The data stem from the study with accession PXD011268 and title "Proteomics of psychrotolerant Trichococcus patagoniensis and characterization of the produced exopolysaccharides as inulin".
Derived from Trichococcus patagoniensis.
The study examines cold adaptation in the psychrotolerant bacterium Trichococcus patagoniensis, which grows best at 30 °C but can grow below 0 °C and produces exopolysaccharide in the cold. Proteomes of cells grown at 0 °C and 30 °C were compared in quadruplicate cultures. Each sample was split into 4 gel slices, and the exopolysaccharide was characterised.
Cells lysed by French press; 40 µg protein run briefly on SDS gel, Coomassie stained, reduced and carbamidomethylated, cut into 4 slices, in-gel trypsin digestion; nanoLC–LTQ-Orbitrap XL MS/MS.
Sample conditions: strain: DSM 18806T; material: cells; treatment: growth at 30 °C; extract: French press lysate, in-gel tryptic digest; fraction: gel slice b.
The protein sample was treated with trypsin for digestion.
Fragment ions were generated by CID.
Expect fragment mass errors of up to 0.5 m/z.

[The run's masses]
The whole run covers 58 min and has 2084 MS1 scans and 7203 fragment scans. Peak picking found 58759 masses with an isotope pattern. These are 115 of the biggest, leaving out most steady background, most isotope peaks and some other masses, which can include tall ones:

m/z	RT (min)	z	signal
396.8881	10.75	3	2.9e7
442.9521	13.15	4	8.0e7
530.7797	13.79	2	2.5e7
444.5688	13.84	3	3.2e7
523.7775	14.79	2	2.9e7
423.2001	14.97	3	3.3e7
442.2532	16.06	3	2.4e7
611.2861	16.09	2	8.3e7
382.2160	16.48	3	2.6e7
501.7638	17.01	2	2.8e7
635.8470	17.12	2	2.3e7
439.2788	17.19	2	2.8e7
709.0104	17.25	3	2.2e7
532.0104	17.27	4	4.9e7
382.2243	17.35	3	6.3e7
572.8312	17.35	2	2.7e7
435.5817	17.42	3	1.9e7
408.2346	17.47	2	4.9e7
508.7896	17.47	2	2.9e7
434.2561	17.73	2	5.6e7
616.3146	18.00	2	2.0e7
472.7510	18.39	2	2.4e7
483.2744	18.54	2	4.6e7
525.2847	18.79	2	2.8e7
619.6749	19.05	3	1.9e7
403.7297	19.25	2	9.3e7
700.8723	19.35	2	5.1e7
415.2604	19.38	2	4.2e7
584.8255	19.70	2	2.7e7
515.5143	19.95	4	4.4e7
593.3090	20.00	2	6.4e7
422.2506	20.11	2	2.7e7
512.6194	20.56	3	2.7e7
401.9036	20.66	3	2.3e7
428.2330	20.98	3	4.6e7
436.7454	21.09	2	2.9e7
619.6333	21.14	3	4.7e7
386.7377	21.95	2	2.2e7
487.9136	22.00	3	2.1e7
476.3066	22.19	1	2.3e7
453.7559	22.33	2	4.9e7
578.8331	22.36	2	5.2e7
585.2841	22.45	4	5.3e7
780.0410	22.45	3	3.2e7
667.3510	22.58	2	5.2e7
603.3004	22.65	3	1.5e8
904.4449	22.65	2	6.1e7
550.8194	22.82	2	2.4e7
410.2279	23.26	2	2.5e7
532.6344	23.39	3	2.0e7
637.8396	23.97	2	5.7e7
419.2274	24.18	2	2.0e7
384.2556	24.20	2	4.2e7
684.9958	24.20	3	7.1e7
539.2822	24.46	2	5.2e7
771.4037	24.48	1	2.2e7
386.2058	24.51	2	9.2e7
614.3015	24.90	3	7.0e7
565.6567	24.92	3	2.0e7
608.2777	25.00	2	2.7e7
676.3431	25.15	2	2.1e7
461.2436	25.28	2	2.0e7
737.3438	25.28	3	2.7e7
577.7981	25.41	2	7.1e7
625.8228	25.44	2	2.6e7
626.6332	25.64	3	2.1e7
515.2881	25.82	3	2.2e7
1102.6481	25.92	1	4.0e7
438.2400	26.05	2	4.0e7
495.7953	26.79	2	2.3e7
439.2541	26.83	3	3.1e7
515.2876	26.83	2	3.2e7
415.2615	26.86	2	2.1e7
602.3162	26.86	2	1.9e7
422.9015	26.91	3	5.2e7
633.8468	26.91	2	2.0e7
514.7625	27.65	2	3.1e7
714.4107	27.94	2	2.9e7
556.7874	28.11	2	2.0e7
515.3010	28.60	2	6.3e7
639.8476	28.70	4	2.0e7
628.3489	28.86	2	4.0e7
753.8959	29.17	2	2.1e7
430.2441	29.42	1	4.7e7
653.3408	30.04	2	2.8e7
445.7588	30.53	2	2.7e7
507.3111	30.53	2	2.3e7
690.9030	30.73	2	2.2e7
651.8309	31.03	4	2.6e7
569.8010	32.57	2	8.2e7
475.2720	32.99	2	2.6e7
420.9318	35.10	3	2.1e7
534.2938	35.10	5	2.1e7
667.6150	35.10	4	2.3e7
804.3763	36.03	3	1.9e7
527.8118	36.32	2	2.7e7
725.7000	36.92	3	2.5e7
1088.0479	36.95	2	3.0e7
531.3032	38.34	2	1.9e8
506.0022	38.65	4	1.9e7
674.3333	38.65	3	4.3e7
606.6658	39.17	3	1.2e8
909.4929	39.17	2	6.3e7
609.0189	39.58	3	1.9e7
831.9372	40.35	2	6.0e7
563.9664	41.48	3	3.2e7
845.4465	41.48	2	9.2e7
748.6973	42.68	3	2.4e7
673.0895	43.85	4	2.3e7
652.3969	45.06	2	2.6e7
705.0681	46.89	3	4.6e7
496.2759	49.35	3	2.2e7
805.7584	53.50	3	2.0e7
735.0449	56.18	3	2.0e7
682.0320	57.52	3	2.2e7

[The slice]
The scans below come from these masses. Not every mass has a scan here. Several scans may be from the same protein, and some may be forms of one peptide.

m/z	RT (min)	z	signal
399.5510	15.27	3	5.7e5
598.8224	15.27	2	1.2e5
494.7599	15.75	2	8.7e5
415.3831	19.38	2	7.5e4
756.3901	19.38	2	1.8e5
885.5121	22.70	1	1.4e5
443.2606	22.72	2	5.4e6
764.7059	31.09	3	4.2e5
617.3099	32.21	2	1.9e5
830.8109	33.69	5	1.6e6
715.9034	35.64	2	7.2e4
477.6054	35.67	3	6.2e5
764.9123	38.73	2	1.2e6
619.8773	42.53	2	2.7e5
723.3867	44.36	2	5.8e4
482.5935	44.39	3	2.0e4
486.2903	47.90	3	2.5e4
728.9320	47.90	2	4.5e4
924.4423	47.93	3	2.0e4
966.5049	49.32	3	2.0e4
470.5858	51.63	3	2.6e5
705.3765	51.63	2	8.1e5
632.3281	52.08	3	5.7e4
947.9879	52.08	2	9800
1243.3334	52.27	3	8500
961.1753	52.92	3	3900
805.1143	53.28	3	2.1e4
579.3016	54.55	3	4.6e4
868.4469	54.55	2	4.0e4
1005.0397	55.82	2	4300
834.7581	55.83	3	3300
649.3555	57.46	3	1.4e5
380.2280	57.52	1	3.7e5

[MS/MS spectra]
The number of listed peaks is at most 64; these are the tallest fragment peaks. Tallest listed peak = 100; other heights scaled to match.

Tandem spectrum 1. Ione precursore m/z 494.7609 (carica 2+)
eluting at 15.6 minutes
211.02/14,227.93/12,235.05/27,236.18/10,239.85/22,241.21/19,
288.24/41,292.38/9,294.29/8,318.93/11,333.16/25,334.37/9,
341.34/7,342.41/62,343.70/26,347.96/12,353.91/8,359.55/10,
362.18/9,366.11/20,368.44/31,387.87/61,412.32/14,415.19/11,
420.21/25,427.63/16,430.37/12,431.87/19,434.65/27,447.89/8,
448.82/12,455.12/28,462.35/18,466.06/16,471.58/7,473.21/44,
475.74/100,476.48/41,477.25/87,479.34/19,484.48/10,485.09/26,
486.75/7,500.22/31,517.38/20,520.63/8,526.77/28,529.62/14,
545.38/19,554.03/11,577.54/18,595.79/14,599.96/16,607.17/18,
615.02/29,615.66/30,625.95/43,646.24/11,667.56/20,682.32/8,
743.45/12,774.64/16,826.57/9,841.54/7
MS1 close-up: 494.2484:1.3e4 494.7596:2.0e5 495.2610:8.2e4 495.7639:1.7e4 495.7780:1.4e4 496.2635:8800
Putative IDs: no confident match

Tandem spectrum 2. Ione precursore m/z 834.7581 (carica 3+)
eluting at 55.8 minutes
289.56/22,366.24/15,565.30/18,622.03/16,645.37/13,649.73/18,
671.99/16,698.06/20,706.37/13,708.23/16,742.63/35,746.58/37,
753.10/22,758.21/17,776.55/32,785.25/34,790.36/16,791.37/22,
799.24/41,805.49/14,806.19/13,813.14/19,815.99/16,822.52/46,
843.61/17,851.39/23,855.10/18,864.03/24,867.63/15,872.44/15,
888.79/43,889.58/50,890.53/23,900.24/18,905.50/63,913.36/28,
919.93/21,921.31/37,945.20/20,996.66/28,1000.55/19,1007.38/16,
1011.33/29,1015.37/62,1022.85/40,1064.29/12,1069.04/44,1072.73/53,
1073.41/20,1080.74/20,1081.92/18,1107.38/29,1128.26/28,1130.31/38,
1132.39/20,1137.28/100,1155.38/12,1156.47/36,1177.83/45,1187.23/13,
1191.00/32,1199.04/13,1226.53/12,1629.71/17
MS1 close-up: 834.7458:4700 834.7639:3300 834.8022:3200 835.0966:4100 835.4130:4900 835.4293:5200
Putative IDs: {"SNEVKEIIDTLQNLEDGNSDLR": "highly likely, 90%"}
From: P-loop uncharacterized protein DUF2791 (C8U37_1193, A0A2T5IDS5)
Identified fragments: b10 2+ = 565.30 | b11 2+ or y11-H2O 2+ = 622.03 | y7 = 776.55 | b14 2+ = 799.24 | y21 3+ = 806.19 | b15-H2O 2+ = 855.10 | b15 2+ = 864.03 | y8 = 905.50 | b16 2+ = 921.31 | y9-H2O or a9 = 1000.55 | b18 2+ = 1007.38 | y10 = 1132.39

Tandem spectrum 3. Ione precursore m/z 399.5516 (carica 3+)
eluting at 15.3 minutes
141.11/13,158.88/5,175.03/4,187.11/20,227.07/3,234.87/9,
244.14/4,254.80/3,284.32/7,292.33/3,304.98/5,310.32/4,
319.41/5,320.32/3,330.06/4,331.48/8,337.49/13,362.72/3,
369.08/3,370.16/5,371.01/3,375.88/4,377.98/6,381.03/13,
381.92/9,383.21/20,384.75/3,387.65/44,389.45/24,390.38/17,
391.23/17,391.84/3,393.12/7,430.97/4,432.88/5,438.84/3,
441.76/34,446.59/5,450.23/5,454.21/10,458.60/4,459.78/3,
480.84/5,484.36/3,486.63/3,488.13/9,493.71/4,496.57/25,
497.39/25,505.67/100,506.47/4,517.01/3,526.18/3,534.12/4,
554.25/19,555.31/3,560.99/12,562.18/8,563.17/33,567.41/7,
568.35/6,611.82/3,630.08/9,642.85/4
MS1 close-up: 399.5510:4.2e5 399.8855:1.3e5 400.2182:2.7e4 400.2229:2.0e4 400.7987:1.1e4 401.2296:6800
Putative IDs: {"ADQTTIIAAHR": "almost certain, 99%"}
From: ATP-binding cassette subfamily B protein (C8U37_10919, A0A2T5IKA6)
Identified fragments: y1 = 175.03 | b2 = 187.11 | y3 = 383.21 | y8 2+ = 441.76 | y4 = 454.21 | y9 2+ = 505.67 | y10-H2O 2+ = 554.25 | y10 2+ = 563.17 | y5 = 567.41

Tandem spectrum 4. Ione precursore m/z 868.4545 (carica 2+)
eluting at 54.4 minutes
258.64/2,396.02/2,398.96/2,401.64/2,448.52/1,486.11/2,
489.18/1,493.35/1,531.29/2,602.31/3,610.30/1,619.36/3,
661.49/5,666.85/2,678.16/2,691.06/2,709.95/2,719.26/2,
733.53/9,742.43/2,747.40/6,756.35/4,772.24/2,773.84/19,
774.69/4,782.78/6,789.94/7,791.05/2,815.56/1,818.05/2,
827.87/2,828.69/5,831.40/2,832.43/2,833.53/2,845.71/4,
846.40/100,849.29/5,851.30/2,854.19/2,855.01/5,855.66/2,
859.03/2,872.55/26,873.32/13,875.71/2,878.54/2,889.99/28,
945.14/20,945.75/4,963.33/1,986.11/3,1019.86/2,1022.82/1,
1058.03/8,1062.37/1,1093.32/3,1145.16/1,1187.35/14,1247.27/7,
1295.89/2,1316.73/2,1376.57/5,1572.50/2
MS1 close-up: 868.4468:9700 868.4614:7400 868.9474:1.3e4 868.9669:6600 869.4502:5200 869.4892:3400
Putative IDs: {"GNTFEELVPFLENVK": "almost certain, 99%"}
From: UDP-N-acetylmuramoylalanine--D-glutamate ligase (murD, A0A2T5IR27)
Identified fragments: y5 = 602.31 | y13-H2O 2+ = 773.84 | y13 2+ = 782.78 | y7 = 846.40 | b8 = 889.99 | y8 = 945.14 | y10 = 1187.35 | b11 = 1247.27 | b12 = 1376.57

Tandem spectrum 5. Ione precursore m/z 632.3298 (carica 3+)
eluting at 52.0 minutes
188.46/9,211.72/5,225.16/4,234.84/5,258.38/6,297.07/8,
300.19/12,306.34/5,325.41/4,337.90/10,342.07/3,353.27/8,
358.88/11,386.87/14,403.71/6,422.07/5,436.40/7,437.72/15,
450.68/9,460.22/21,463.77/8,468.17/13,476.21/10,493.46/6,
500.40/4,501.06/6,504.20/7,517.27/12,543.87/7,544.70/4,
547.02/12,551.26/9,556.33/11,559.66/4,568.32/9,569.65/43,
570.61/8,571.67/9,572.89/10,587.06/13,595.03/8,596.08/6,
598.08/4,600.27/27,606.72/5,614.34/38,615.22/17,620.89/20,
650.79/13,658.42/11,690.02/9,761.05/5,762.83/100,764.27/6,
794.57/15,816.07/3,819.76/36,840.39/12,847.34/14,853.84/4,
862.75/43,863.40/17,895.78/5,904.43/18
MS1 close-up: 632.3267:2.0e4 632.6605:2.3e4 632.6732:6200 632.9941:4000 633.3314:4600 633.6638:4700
Putative IDs: {"GLSIFDMVQFVPKEER": "highly likely, 90%"}
From: 6-phospho-beta-glucosidase (C8U37_11659, A0A2T5IFU4)
Identified fragments: b4-H2O = 353.27 | y11 3+ = 460.22 | y8 2+ = 517.27 | b10 2+ = 569.65 | y5 = 658.42 | y12 2+ = 762.83 | b7 = 764.27 | y13 2+ = 819.76 | y14 2+ = 862.75 | b8 = 863.40 | y7 = 904.43

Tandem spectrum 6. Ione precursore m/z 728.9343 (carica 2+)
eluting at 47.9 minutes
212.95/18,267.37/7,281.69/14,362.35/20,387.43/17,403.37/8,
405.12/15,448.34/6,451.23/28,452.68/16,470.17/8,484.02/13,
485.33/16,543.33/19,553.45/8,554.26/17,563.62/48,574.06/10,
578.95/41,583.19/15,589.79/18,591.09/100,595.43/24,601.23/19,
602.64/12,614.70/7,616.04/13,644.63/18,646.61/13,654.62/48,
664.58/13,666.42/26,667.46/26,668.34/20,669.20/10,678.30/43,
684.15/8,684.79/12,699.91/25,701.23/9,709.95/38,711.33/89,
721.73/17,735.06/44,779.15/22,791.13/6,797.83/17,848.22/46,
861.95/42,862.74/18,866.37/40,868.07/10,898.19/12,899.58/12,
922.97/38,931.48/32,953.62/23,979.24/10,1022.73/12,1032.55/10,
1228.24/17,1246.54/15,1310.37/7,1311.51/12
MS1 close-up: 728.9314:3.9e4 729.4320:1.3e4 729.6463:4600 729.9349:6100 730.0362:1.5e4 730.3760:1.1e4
Putative IDs: {"VLVLGLALSGMNAAK": "almost certain, 99%"}
From: UDP-N-acetylmuramoylalanine--D-glutamate ligase (murD, A0A2T5IR27)
Identified fragments: b2 = 212.95 | y6-NH3 = 574.06 | y6 = 591.09 | b6 = 595.43 | b7 = 666.42 | y7 = 678.30 | y8 = 791.13 | y9 = 861.95 | b9 = 866.37 | y11 = 1032.55 | b14 = 1310.37

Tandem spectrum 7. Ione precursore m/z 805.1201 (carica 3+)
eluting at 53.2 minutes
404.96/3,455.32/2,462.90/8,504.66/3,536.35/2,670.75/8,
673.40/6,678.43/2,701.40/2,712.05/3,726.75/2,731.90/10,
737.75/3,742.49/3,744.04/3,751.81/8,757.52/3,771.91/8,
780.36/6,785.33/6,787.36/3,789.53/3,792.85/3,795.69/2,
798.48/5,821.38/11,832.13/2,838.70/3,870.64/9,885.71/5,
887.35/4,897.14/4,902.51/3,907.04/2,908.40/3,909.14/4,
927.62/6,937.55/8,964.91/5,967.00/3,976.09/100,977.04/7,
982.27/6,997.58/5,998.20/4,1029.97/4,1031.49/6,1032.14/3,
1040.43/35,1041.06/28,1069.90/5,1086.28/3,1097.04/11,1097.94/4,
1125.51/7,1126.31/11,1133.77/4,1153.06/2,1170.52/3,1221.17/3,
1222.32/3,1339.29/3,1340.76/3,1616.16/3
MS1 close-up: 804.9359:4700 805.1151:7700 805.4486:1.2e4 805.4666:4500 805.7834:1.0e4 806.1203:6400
Putative IDs: {"YGIEPLVTLSHYEIPLTLVQK": "almost certain, 99%"}
From: 6-phospho-beta-glucosidase (C8U37_11659, A0A2T5IFU4)
Identified fragments: y11 2+ = 670.75 | b6 = 673.40 | y6 = 701.40 | y19 3+ = 731.90 | b13 2+ = 751.81 | y7-H2O = 780.36 | y7 = 798.48 | y14 2+ = 821.38 | y15 2+ = 870.64 | y16 2+ = 927.62 | y17 2+ = 976.09 | y18 2+ = 1041.06 | y19 2+ = 1097.04 | y11 = 1340.76

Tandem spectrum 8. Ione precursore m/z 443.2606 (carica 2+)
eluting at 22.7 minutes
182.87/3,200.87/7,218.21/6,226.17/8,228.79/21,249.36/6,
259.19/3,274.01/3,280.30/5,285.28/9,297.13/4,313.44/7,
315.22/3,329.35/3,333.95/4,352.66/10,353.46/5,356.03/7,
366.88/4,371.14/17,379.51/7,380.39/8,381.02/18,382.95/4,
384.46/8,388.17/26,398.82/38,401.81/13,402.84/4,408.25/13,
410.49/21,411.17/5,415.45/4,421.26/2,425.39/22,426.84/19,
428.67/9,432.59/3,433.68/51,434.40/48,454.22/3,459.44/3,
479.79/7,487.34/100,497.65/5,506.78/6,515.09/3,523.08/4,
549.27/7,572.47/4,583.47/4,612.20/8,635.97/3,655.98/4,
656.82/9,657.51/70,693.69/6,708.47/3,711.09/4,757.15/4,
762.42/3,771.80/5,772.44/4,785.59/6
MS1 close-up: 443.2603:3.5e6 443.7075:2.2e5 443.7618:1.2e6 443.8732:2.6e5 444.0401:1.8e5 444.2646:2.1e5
Putative IDs: {"IDGIVNVR": "almost certain, 99%"}
From: D-3-phosphoglycerate dehydrogenase (C8U37_105167, A0A2T5IN82)
Identified fragments: b2 = 228.79 | y2 = 274.01 | y3-NH3 or a4 = 371.14 | b4-H2O = 381.02 | y3 = 388.17 | parent-H2O 2+ = 434.40 | y4 = 487.34 | b6 = 612.20 | y6 = 657.51 | y7 = 772.44

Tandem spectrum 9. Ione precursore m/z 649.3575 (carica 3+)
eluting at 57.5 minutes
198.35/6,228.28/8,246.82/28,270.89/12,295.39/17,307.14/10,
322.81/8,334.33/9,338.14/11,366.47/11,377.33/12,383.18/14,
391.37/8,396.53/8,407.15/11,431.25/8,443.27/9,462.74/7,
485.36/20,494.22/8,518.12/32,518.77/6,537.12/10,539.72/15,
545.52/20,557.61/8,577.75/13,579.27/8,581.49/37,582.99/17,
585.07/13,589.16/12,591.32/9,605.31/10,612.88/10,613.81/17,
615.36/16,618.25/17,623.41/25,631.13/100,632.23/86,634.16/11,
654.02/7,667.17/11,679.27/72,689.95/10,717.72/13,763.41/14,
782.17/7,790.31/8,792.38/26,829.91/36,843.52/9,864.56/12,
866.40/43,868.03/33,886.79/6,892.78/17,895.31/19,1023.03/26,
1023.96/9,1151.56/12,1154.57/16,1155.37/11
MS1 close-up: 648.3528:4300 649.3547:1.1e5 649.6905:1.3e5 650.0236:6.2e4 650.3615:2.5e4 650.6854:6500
Putative IDs: {"TLGVIGLGAIGAMLANDGFR": "highly likely, 90%"}
From: D-3-phosphoglycerate dehydrogenase (C8U37_105167, A0A2T5IN82)
Identified fragments: y4 = 494.22 | b13 2+ = 577.75 | y11 2+ = 582.99 | y12 2+ = 618.25 | y6 = 679.27 | y7 = 792.38 | y18 2+ = 866.40 | b19 2+ = 886.79 | b13 = 1154.57 | b13 13C = 1155.37

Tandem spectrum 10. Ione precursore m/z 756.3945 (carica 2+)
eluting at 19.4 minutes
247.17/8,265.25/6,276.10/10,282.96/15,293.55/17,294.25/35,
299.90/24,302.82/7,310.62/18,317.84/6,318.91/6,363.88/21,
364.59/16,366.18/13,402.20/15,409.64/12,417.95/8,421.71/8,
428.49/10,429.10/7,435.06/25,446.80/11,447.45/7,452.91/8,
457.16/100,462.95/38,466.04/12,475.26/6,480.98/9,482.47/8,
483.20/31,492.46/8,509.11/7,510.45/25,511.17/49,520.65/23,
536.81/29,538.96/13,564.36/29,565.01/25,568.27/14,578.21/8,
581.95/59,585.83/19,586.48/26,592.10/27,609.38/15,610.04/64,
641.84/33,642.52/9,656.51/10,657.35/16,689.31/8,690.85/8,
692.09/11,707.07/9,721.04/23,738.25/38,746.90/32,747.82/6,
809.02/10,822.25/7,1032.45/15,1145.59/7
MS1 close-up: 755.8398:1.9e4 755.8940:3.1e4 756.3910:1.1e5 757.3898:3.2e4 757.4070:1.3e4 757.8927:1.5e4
Putative IDs: no peptide assigned

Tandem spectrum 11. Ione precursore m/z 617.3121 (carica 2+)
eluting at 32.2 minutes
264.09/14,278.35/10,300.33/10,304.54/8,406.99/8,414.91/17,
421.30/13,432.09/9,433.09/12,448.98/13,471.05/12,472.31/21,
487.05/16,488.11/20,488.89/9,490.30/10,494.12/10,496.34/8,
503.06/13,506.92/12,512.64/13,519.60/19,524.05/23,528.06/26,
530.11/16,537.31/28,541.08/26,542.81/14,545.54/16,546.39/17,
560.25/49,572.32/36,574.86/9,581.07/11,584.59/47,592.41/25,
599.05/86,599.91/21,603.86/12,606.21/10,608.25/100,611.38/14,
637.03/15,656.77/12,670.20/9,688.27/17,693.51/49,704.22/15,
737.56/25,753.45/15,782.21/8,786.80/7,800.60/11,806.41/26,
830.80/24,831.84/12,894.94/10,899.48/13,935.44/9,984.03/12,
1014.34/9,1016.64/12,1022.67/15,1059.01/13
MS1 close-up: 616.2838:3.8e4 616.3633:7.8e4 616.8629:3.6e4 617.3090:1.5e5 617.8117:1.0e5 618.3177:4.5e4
Putative IDs: {"NPSELFLEER": "almost certain, 99%"}
From: DNA repair protein RadA (radA, A0A2T5IJI1)
Identified fragments: y3 = 433.09 | b5 = 541.08 | y4 = 546.39 | y9 2+ = 560.25 | parent-H2O 2+ = 608.25 | b6-H2O = 670.20 | b6 = 688.27 | y5 = 693.51 | y6 = 806.41 | y7 = 935.44 | y8 = 1022.67

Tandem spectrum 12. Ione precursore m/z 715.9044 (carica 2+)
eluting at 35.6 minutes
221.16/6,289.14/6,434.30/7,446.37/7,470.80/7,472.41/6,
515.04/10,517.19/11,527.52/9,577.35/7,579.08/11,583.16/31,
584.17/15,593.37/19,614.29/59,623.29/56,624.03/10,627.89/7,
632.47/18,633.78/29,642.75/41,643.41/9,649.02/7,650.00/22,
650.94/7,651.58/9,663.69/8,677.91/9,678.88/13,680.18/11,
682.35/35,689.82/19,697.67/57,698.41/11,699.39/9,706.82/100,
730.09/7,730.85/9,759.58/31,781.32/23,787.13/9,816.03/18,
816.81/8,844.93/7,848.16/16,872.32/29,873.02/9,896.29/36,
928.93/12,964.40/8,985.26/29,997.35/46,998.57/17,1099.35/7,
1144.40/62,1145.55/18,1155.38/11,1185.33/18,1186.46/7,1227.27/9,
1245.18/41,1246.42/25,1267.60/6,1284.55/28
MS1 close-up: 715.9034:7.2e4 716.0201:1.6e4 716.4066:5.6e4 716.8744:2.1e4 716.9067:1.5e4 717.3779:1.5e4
Putative IDs: {"GKTFTDVVHSLVK": "almost certain, 99%"}
From: UDP-N-acetylmuramoylalanine--D-glutamate ligase (murD, A0A2T5IR27)
Identified fragments: b5-H2O = 517.19 | y5 = 583.16 | y5 13C = 584.17 | y11-H2O 2+ = 614.29 | y11 2+ = 623.29 | b12 2+ = 642.75 | b6 = 650.00 | b6 13C = 650.94 | y6 = 682.35 | parent-H2O 2+ = 706.82 | y7 = 781.32 | b8 = 848.16 | y8 = 896.29 | b9 = 985.26 | y9 = 997.35 | y10 = 1144.40 | y10 13C = 1145.55 | b11 = 1185.33 | b11 13C = 1186.46 | b12-NH3 = 1267.60 | b12 = 1284.55

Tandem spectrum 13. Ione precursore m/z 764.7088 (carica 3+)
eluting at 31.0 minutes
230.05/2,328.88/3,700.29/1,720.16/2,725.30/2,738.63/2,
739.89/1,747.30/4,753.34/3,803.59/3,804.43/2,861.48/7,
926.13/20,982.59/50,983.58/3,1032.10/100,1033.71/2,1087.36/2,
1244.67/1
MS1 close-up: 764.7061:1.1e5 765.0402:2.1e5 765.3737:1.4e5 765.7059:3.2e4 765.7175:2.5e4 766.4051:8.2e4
Putative IDs: {"TQVLEDGAYASEGSLYFKGEK": "highly likely, 90%"}
From: UDP-N-acetylmuramoylalanine--D-glutamate ligase (murD, A0A2T5IR27)
Identified fragments: b2 = 230.05 | y6-H2O = 753.34 | y16 2+ = 861.48 | y17 2+ = 926.13 | y18 2+ = 982.59 | y19 2+ = 1032.10 | y11 = 1244.67

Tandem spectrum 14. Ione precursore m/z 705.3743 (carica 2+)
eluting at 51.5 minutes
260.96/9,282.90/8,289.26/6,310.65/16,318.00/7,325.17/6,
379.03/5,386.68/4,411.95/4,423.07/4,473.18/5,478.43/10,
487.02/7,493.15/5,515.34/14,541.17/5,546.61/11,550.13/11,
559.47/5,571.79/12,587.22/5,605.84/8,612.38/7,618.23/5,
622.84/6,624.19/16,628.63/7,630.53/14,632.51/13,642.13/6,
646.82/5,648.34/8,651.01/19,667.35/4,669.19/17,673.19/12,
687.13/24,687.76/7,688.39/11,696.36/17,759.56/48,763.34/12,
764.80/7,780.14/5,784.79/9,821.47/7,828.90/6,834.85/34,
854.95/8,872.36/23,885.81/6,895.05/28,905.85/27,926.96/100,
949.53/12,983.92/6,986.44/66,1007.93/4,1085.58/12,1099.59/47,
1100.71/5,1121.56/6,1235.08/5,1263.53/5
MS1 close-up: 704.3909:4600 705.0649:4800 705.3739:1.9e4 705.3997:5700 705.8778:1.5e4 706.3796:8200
Putative IDs: {"YFINIEDILNR": "almost certain, 99%"}
From: D-3-phosphoglycerate dehydrogenase (C8U37_105167, A0A2T5IN82)
Identified fragments: y2 = 289.26 | y4 = 515.34 | y9 2+ = 550.13 | y5-H2O = 612.38 | y10 2+ = 624.19 | parent-H2O 2+ = 696.36 | y6 = 759.56 | b6-NH3 = 763.34 | b6 = 780.14 | y7 = 872.36 | y8 = 986.44 | y9 = 1099.59 | y9 13C = 1100.71 | b9 = 1121.56

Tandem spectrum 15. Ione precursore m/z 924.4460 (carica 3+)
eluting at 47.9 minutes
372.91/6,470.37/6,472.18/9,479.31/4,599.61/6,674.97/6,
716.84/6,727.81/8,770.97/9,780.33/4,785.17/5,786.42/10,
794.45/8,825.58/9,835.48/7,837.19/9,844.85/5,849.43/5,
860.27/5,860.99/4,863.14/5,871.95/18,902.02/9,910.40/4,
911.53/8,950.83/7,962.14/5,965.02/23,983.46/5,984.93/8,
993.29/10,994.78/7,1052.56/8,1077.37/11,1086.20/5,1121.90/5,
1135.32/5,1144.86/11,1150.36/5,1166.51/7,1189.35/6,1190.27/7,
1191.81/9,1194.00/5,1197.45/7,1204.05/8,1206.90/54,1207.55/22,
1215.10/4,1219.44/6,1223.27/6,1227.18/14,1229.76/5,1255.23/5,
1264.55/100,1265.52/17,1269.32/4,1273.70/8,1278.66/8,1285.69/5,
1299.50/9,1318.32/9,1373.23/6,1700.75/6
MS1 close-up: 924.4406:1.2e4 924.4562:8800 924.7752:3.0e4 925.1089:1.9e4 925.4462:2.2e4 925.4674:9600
Putative IDs: {"GNFFSGVKNPYLESSDWGWQIDPK": "almost certain, 99%"}
From: 6-phospho-beta-glucosidase (C8U37_11659, A0A2T5IFU4)
Identified fragments: y4 = 472.18 | b14 2+ = 770.97 | y6 = 786.42 | b8 = 837.19 | b16 2+ = 871.95 | y15-H2O 2+ = 902.02 | b17 2+ = 965.02 | b18-NH3 2+ or b18-H2O 2+ = 984.93 | b18 2+ = 993.29 | b19-H2O 2+ = 1077.37 | b20 2+ = 1150.36 | b21 2+ = 1206.90 | y21 2+ = 1227.18 | b22 2+ = 1264.55 | y11 = 1318.32

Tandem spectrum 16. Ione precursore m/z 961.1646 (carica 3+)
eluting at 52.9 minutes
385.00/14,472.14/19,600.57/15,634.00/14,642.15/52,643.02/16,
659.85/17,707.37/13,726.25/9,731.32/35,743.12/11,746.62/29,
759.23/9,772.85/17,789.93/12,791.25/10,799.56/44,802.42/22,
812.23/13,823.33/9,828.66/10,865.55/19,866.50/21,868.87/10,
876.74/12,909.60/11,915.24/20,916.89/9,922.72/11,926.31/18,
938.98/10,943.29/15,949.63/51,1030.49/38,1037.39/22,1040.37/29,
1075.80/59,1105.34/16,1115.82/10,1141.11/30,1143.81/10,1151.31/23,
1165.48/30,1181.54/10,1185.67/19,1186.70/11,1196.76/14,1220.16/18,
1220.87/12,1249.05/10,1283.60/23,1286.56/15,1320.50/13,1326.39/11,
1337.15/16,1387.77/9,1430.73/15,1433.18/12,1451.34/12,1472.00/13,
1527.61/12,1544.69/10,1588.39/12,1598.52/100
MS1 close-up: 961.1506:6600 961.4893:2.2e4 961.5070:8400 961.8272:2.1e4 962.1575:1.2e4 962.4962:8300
Putative IDs: {"YFLETGNIVNSVNFPGVDIAMQSPIR": "almost certain, 99%"}
From: D-3-phosphoglycerate dehydrogenase (C8U37_105167, A0A2T5IN82)
Identified fragments: y3 = 385.00 | y4 = 472.14 | y12 2+ = 642.15 | b13 2+ = 726.25 | y6 = 731.32 | y14 2+ = 772.85 | b14 2+ = 799.56 | y7 = 802.42 | b16 2+ = 876.74 | y8 = 915.24 | y17 2+ = 922.72 | b17 2+ = 926.31 | y9 = 1030.49 | b9 = 1037.39 | b19 2+ = 1040.37 | b20 2+ = 1075.80 | b21 2+ = 1141.11 | b10 = 1151.31 | y22 2+ = 1165.48 | b23 2+ = 1249.05 | y12 = 1283.60 | y24 2+ = 1286.56 | b12-NH3 = 1320.50 | y13 = 1430.73 | y14 = 1544.69 | b14 = 1598.52

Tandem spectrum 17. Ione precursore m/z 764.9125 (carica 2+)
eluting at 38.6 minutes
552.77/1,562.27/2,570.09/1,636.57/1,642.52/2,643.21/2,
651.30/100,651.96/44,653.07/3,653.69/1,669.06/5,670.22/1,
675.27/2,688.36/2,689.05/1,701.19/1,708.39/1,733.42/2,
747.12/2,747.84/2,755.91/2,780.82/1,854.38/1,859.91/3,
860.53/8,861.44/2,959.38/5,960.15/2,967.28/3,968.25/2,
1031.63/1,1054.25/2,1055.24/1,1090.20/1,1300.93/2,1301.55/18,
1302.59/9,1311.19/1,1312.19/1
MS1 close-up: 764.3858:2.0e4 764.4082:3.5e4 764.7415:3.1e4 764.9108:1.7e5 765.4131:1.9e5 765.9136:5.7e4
Putative IDs: {"NIPNMVGQISSGLAK": "almost certain, 99%"}
From: D-3-phosphoglycerate dehydrogenase (C8U37_105167, A0A2T5IN82)
Identified fragments: y6 = 562.27 | y13 2+ or b6-H2O = 651.30 | b6 = 669.06 | b6 13C = 670.22 | parent-H2O 2+ = 755.91 | y9 = 860.53 | y9 13C = 861.44 | y10 = 959.38 | b9 = 967.28 | b9 13C = 968.25 | y13 = 1301.55 | y13 13C = 1302.59

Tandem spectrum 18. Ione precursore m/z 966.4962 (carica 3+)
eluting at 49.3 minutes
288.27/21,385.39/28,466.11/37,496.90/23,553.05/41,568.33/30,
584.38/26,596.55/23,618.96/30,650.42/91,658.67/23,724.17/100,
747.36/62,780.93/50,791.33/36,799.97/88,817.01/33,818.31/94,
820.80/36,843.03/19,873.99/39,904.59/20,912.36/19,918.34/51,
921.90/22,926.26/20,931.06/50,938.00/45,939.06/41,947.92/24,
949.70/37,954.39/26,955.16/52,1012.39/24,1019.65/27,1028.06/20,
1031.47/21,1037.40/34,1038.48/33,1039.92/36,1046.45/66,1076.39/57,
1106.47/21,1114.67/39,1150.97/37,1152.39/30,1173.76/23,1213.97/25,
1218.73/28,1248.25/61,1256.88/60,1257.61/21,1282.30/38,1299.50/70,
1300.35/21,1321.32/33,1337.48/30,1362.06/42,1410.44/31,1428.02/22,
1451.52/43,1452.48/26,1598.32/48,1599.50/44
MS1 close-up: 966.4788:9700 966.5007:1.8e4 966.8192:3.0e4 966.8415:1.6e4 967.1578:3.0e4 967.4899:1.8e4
Against scan 16, the neutral mass is about 15.99 Da heavier. Recurring here: scan 16's b9, b14 2+ and b17 2+. Moved by the same mass, divided by the ion's charge: scan 16's b23 2+ to 1256.88, y6 to 747.36, y7 to 818.31, y9 to 1046.45, y12 to 1299.50.
Putative IDs: {"YFLETGNIVNSVNFPGVDIAM[Oxidation]QSPIR": "almost certain, 99%"}
From: D-3-phosphoglycerate dehydrogenase (C8U37_105167, A0A2T5IN82)
Identified fragments: y2 = 288.27 | y8 2+ = 466.11 | b4 = 553.05 | y12 2+ = 650.42 | y13 2+ = 724.17 | y6 = 747.36 | y14 2+ = 780.93 | b14 2+ = 799.97 | y7 = 818.31 | y16 2+ = 873.99 | y17-H2O 2+ = 921.90 | b17 2+ = 926.26 | y17 2+ = 931.06 | y19-H2O 2+ = 1028.06 | b19-H2O 2+ = 1031.47 | b9 = 1037.40 | y9 = 1046.45 | b20 2+ = 1076.39 | b22 2+ = 1213.97 | b23 2+ = 1256.88 | y12 = 1299.50 | y12 13C = 1300.35 | b12 = 1337.48 | b25 2+ = 1362.06 | b13 = 1451.52 | b13 13C = 1452.48

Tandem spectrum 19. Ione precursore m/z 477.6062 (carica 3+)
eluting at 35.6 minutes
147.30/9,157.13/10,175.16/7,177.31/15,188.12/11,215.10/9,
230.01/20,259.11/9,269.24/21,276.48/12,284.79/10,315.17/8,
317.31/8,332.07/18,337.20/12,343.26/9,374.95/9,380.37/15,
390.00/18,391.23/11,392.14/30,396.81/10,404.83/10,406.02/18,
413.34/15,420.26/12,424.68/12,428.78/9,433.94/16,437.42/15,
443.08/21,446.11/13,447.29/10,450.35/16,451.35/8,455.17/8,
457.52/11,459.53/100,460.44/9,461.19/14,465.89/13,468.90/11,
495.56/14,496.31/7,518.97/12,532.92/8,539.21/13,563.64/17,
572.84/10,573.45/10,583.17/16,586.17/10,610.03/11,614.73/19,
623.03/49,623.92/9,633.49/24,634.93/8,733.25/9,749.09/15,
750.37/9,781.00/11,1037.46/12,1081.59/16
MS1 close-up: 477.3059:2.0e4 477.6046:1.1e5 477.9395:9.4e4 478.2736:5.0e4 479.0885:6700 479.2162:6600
Putative IDs: {"GKTFTDVVHSLVK": "almost certain, 98%"}
From: UDP-N-acetylmuramoylalanine--D-glutamate ligase (murD, A0A2T5IR27)
Identified fragments: b7 2+ = 374.95 | b8 2+ = 424.68 | b4 = 433.94 | y4 = 446.11 | y10 2+ = 572.84 | y5 = 583.17 | y11 2+ = 623.03 | b7 = 749.09

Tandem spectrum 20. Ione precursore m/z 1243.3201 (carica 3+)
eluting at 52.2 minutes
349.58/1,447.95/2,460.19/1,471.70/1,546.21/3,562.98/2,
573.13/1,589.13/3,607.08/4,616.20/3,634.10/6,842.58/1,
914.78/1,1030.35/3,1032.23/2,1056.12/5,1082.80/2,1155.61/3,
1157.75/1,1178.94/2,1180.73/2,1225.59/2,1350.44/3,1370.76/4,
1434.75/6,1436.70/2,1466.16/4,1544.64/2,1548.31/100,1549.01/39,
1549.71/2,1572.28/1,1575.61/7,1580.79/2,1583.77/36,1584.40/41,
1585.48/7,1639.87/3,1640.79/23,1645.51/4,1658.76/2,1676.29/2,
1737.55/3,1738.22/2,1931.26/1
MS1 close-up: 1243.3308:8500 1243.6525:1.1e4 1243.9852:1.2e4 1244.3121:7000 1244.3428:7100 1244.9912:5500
Putative IDs: {"TYNAIAPEGLNLLNADQFVLNSGANPDGIILRSEK": "about even, 60%", "anything else": "about even, 40%"}
From: D-3-phosphoglycerate dehydrogenase (C8U37_105167, A0A2T5IN82), if the peptide is right
Identified fragments: b5-NH3 = 546.21 | b6-H2O = 616.20 | b6 = 634.10 | y30 3+ = 1056.12 | b13 = 1370.76 | y27 2+ = 1434.75 | b30 2+ = 1549.01 | y30 2+ = 1583.77 | y31 2+ = 1639.87

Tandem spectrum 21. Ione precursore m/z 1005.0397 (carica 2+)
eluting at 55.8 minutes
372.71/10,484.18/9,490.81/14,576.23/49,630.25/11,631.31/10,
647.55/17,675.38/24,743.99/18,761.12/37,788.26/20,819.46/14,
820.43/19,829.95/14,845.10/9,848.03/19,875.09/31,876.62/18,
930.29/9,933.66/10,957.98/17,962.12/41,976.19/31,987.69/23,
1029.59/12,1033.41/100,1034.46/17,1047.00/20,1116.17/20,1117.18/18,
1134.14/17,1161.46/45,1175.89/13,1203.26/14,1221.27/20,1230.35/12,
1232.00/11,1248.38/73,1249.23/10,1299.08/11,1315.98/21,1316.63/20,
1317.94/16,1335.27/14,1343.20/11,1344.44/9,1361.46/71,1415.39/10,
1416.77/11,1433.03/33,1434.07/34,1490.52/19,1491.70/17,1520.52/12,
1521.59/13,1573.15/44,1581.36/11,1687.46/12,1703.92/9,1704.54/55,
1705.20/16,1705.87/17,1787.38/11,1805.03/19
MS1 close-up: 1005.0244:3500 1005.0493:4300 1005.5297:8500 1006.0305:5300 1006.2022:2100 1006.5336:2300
Putative IDs: {"NGSFLELSQASSIVSALTGK": "almost certain, 99%"}
From: HD domain-containing protein (C8U37_11728, A0A2T5IF15)
Identified fragments: y6 = 576.23 | b7-NH3 = 743.99 | b7 = 761.12 | y8 = 788.26 | b8-H2O = 829.95 | b8 = 848.03 | y9 = 875.09 | y10 = 962.12 | b9 = 976.19 | y11 = 1033.41 | y11 13C = 1034.46 | b11-H2O = 1116.17 | b11 = 1134.14 | y12 = 1161.46 | b12-H2O = 1203.26 | b12 = 1221.27 | y13-H2O = 1230.35 | y13 = 1248.38 | y13 13C = 1249.23 | y14 = 1361.46 | b14-H2O = 1415.39 | y15 = 1490.52 | y15 13C = 1491.70 | b15 = 1520.52 | b15 13C = 1521.59 | b17-NH3 = 1687.46 | b17 = 1704.54

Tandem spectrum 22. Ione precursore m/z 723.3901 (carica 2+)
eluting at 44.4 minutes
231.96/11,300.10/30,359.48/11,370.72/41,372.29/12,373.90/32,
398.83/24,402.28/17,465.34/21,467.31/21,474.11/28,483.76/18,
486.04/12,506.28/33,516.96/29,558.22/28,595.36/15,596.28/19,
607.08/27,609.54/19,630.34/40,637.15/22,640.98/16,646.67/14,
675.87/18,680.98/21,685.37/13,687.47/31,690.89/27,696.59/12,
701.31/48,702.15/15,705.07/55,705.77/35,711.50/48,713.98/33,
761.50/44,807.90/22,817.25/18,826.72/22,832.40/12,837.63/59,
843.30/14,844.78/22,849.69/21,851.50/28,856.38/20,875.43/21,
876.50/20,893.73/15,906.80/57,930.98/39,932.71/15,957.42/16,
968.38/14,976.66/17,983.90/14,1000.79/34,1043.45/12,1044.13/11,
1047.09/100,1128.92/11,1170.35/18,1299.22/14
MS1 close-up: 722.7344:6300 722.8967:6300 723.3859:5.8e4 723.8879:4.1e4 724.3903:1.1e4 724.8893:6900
Putative IDs: {"GELVNTADMLAALK": "almost certain, 99%"}
From: D-3-phosphoglycerate dehydrogenase (C8U37_105167, A0A2T5IN82)
Identified fragments: b3 = 300.10 | b4 = 398.83 | y12 2+ = 630.34 | parent-H2O 2+ = 713.98 | b9 = 930.98 | b10 = 1044.13 | y10 = 1047.09 | b13 = 1299.22

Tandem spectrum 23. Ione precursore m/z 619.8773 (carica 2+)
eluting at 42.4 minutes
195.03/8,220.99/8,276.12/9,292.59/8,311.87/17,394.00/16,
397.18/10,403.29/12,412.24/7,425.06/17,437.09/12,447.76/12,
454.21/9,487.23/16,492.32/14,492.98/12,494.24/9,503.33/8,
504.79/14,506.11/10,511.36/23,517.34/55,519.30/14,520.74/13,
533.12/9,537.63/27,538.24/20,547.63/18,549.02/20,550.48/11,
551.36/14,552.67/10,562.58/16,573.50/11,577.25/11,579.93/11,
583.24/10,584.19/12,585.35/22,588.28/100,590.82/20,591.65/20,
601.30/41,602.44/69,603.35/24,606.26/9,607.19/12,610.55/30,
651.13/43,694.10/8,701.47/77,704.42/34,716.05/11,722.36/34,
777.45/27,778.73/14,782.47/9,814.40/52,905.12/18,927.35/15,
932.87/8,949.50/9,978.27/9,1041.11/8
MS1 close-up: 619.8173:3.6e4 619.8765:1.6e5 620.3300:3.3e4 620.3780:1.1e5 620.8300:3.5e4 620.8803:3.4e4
Putative IDs: {"TPIILLAGGLDR": "almost certain, 99%"}
From: UDP-N-acetylmuramoylalanine--D-glutamate ligase (murD, A0A2T5IR27)
Identified fragments: a4 = 397.18 | y3 = 403.29 | b4 = 425.06 | y5 = 517.34 | y10 2+ = 520.74 | b5 = 538.24 | y6 = 588.28 | b6 = 651.13 | y7 = 701.47 | b7-H2O = 704.42 | b7 = 722.36 | y8 = 814.40 | y9 = 927.35 | b10 = 949.50

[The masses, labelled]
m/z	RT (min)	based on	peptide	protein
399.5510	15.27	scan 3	ADQTTIIAAHR	ATP-binding cassette subfamily B protein (A0A2T5IKA6)
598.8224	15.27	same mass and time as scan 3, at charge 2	ADQTTIIAAHR	ATP-binding cassette subfamily B protein (A0A2T5IKA6)
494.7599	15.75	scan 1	unknown	-
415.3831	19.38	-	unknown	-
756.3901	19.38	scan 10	unknown	-
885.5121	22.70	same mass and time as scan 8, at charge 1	IDGIVNVR	D-3-phosphoglycerate dehydrogenase (A0A2T5IN82)
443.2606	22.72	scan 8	IDGIVNVR	D-3-phosphoglycerate dehydrogenase (A0A2T5IN82)
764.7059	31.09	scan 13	TQVLEDGAYASEGSLYFKGEK	murD
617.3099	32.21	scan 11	NPSELFLEER	radA
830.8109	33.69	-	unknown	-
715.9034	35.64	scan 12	GKTFTDVVHSLVK	murD
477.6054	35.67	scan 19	GKTFTDVVHSLVK	murD
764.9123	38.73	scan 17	NIPNMVGQISSGLAK	D-3-phosphoglycerate dehydrogenase (A0A2T5IN82)
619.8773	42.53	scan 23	TPIILLAGGLDR	murD
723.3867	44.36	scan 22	GELVNTADMLAALK	D-3-phosphoglycerate dehydrogenase (A0A2T5IN82)
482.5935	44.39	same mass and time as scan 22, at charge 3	GELVNTADMLAALK	D-3-phosphoglycerate dehydrogenase (A0A2T5IN82)
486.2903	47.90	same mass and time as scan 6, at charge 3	VLVLGLALSGMNAAK	murD
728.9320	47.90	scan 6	VLVLGLALSGMNAAK	murD
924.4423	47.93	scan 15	GNFFSGVKNPYLESSDWGWQIDPK	6-phospho-beta-glucosidase (A0A2T5IFU4)
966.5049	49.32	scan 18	YFLETGNIVNSVNFPGVDIAM[Oxidation]QSPIR	D-3-phosphoglycerate dehydrogenase (A0A2T5IN82)
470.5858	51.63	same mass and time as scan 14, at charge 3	YFINIEDILNR	D-3-phosphoglycerate dehydrogenase (A0A2T5IN82)
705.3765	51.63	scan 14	YFINIEDILNR	D-3-phosphoglycerate dehydrogenase (A0A2T5IN82)
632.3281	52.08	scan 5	GLSIFDMVQFVPKEER	6-phospho-beta-glucosidase (A0A2T5IFU4)
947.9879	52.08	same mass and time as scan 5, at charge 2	GLSIFDMVQFVPKEER	6-phospho-beta-glucosidase (A0A2T5IFU4)
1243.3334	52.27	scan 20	TYNAIAPEGLNLLNADQFVLNSGANPDGIILRSEK (uncertain)	D-3-phosphoglycerate dehydrogenase (A0A2T5IN82), if the peptide is right
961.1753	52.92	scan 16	YFLETGNIVNSVNFPGVDIAMQSPIR	D-3-phosphoglycerate dehydrogenase (A0A2T5IN82)
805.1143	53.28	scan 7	YGIEPLVTLSHYEIPLTLVQK	6-phospho-beta-glucosidase (A0A2T5IFU4)
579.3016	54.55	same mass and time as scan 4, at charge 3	GNTFEELVPFLENVK	murD
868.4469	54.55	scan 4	GNTFEELVPFLENVK	murD
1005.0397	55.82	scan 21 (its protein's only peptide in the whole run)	NGSFLELSQASSIVSALTGK	HD domain-containing protein (A0A2T5IF15) (rests on one peptide)
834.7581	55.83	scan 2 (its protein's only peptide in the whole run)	SNEVKEIIDTLQNLEDGNSDLR	P-loop uncharacterized protein DUF2791 (A0A2T5IDS5) (rests on one peptide)
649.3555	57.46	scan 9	TLGVIGLGAIGAMLANDGFR	D-3-phosphoglycerate dehydrogenase (A0A2T5IN82)
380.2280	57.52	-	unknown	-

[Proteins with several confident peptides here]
- Scans 4, 6, 12, 13, 19 and 23: 5 peptides of UDP-N-acetylmuramoylalanine--D-glutamate ligase (murD, A0A2T5IR27). These scans cover residues 12-26, 248-268, 349-375 and 441-453 of its 462 residues.
- Scans 5, 7 and 15: 3 peptides of 6-phospho-beta-glucosidase (C8U37_11659, A0A2T5IFU4). These scans cover residues 28-43, 132-152 and 336-359 of its 481 residues.
- Scans 8, 9, 14, 16, 17, 18 and 22: 6 peptides of D-3-phosphoglycerate dehydrogenase (C8U37_105167, A0A2T5IN82). These scans cover residues 136-155, 229-242, 291-316, 323-348 and 378-385 of its 389 residues. Scan 20 may belong here too.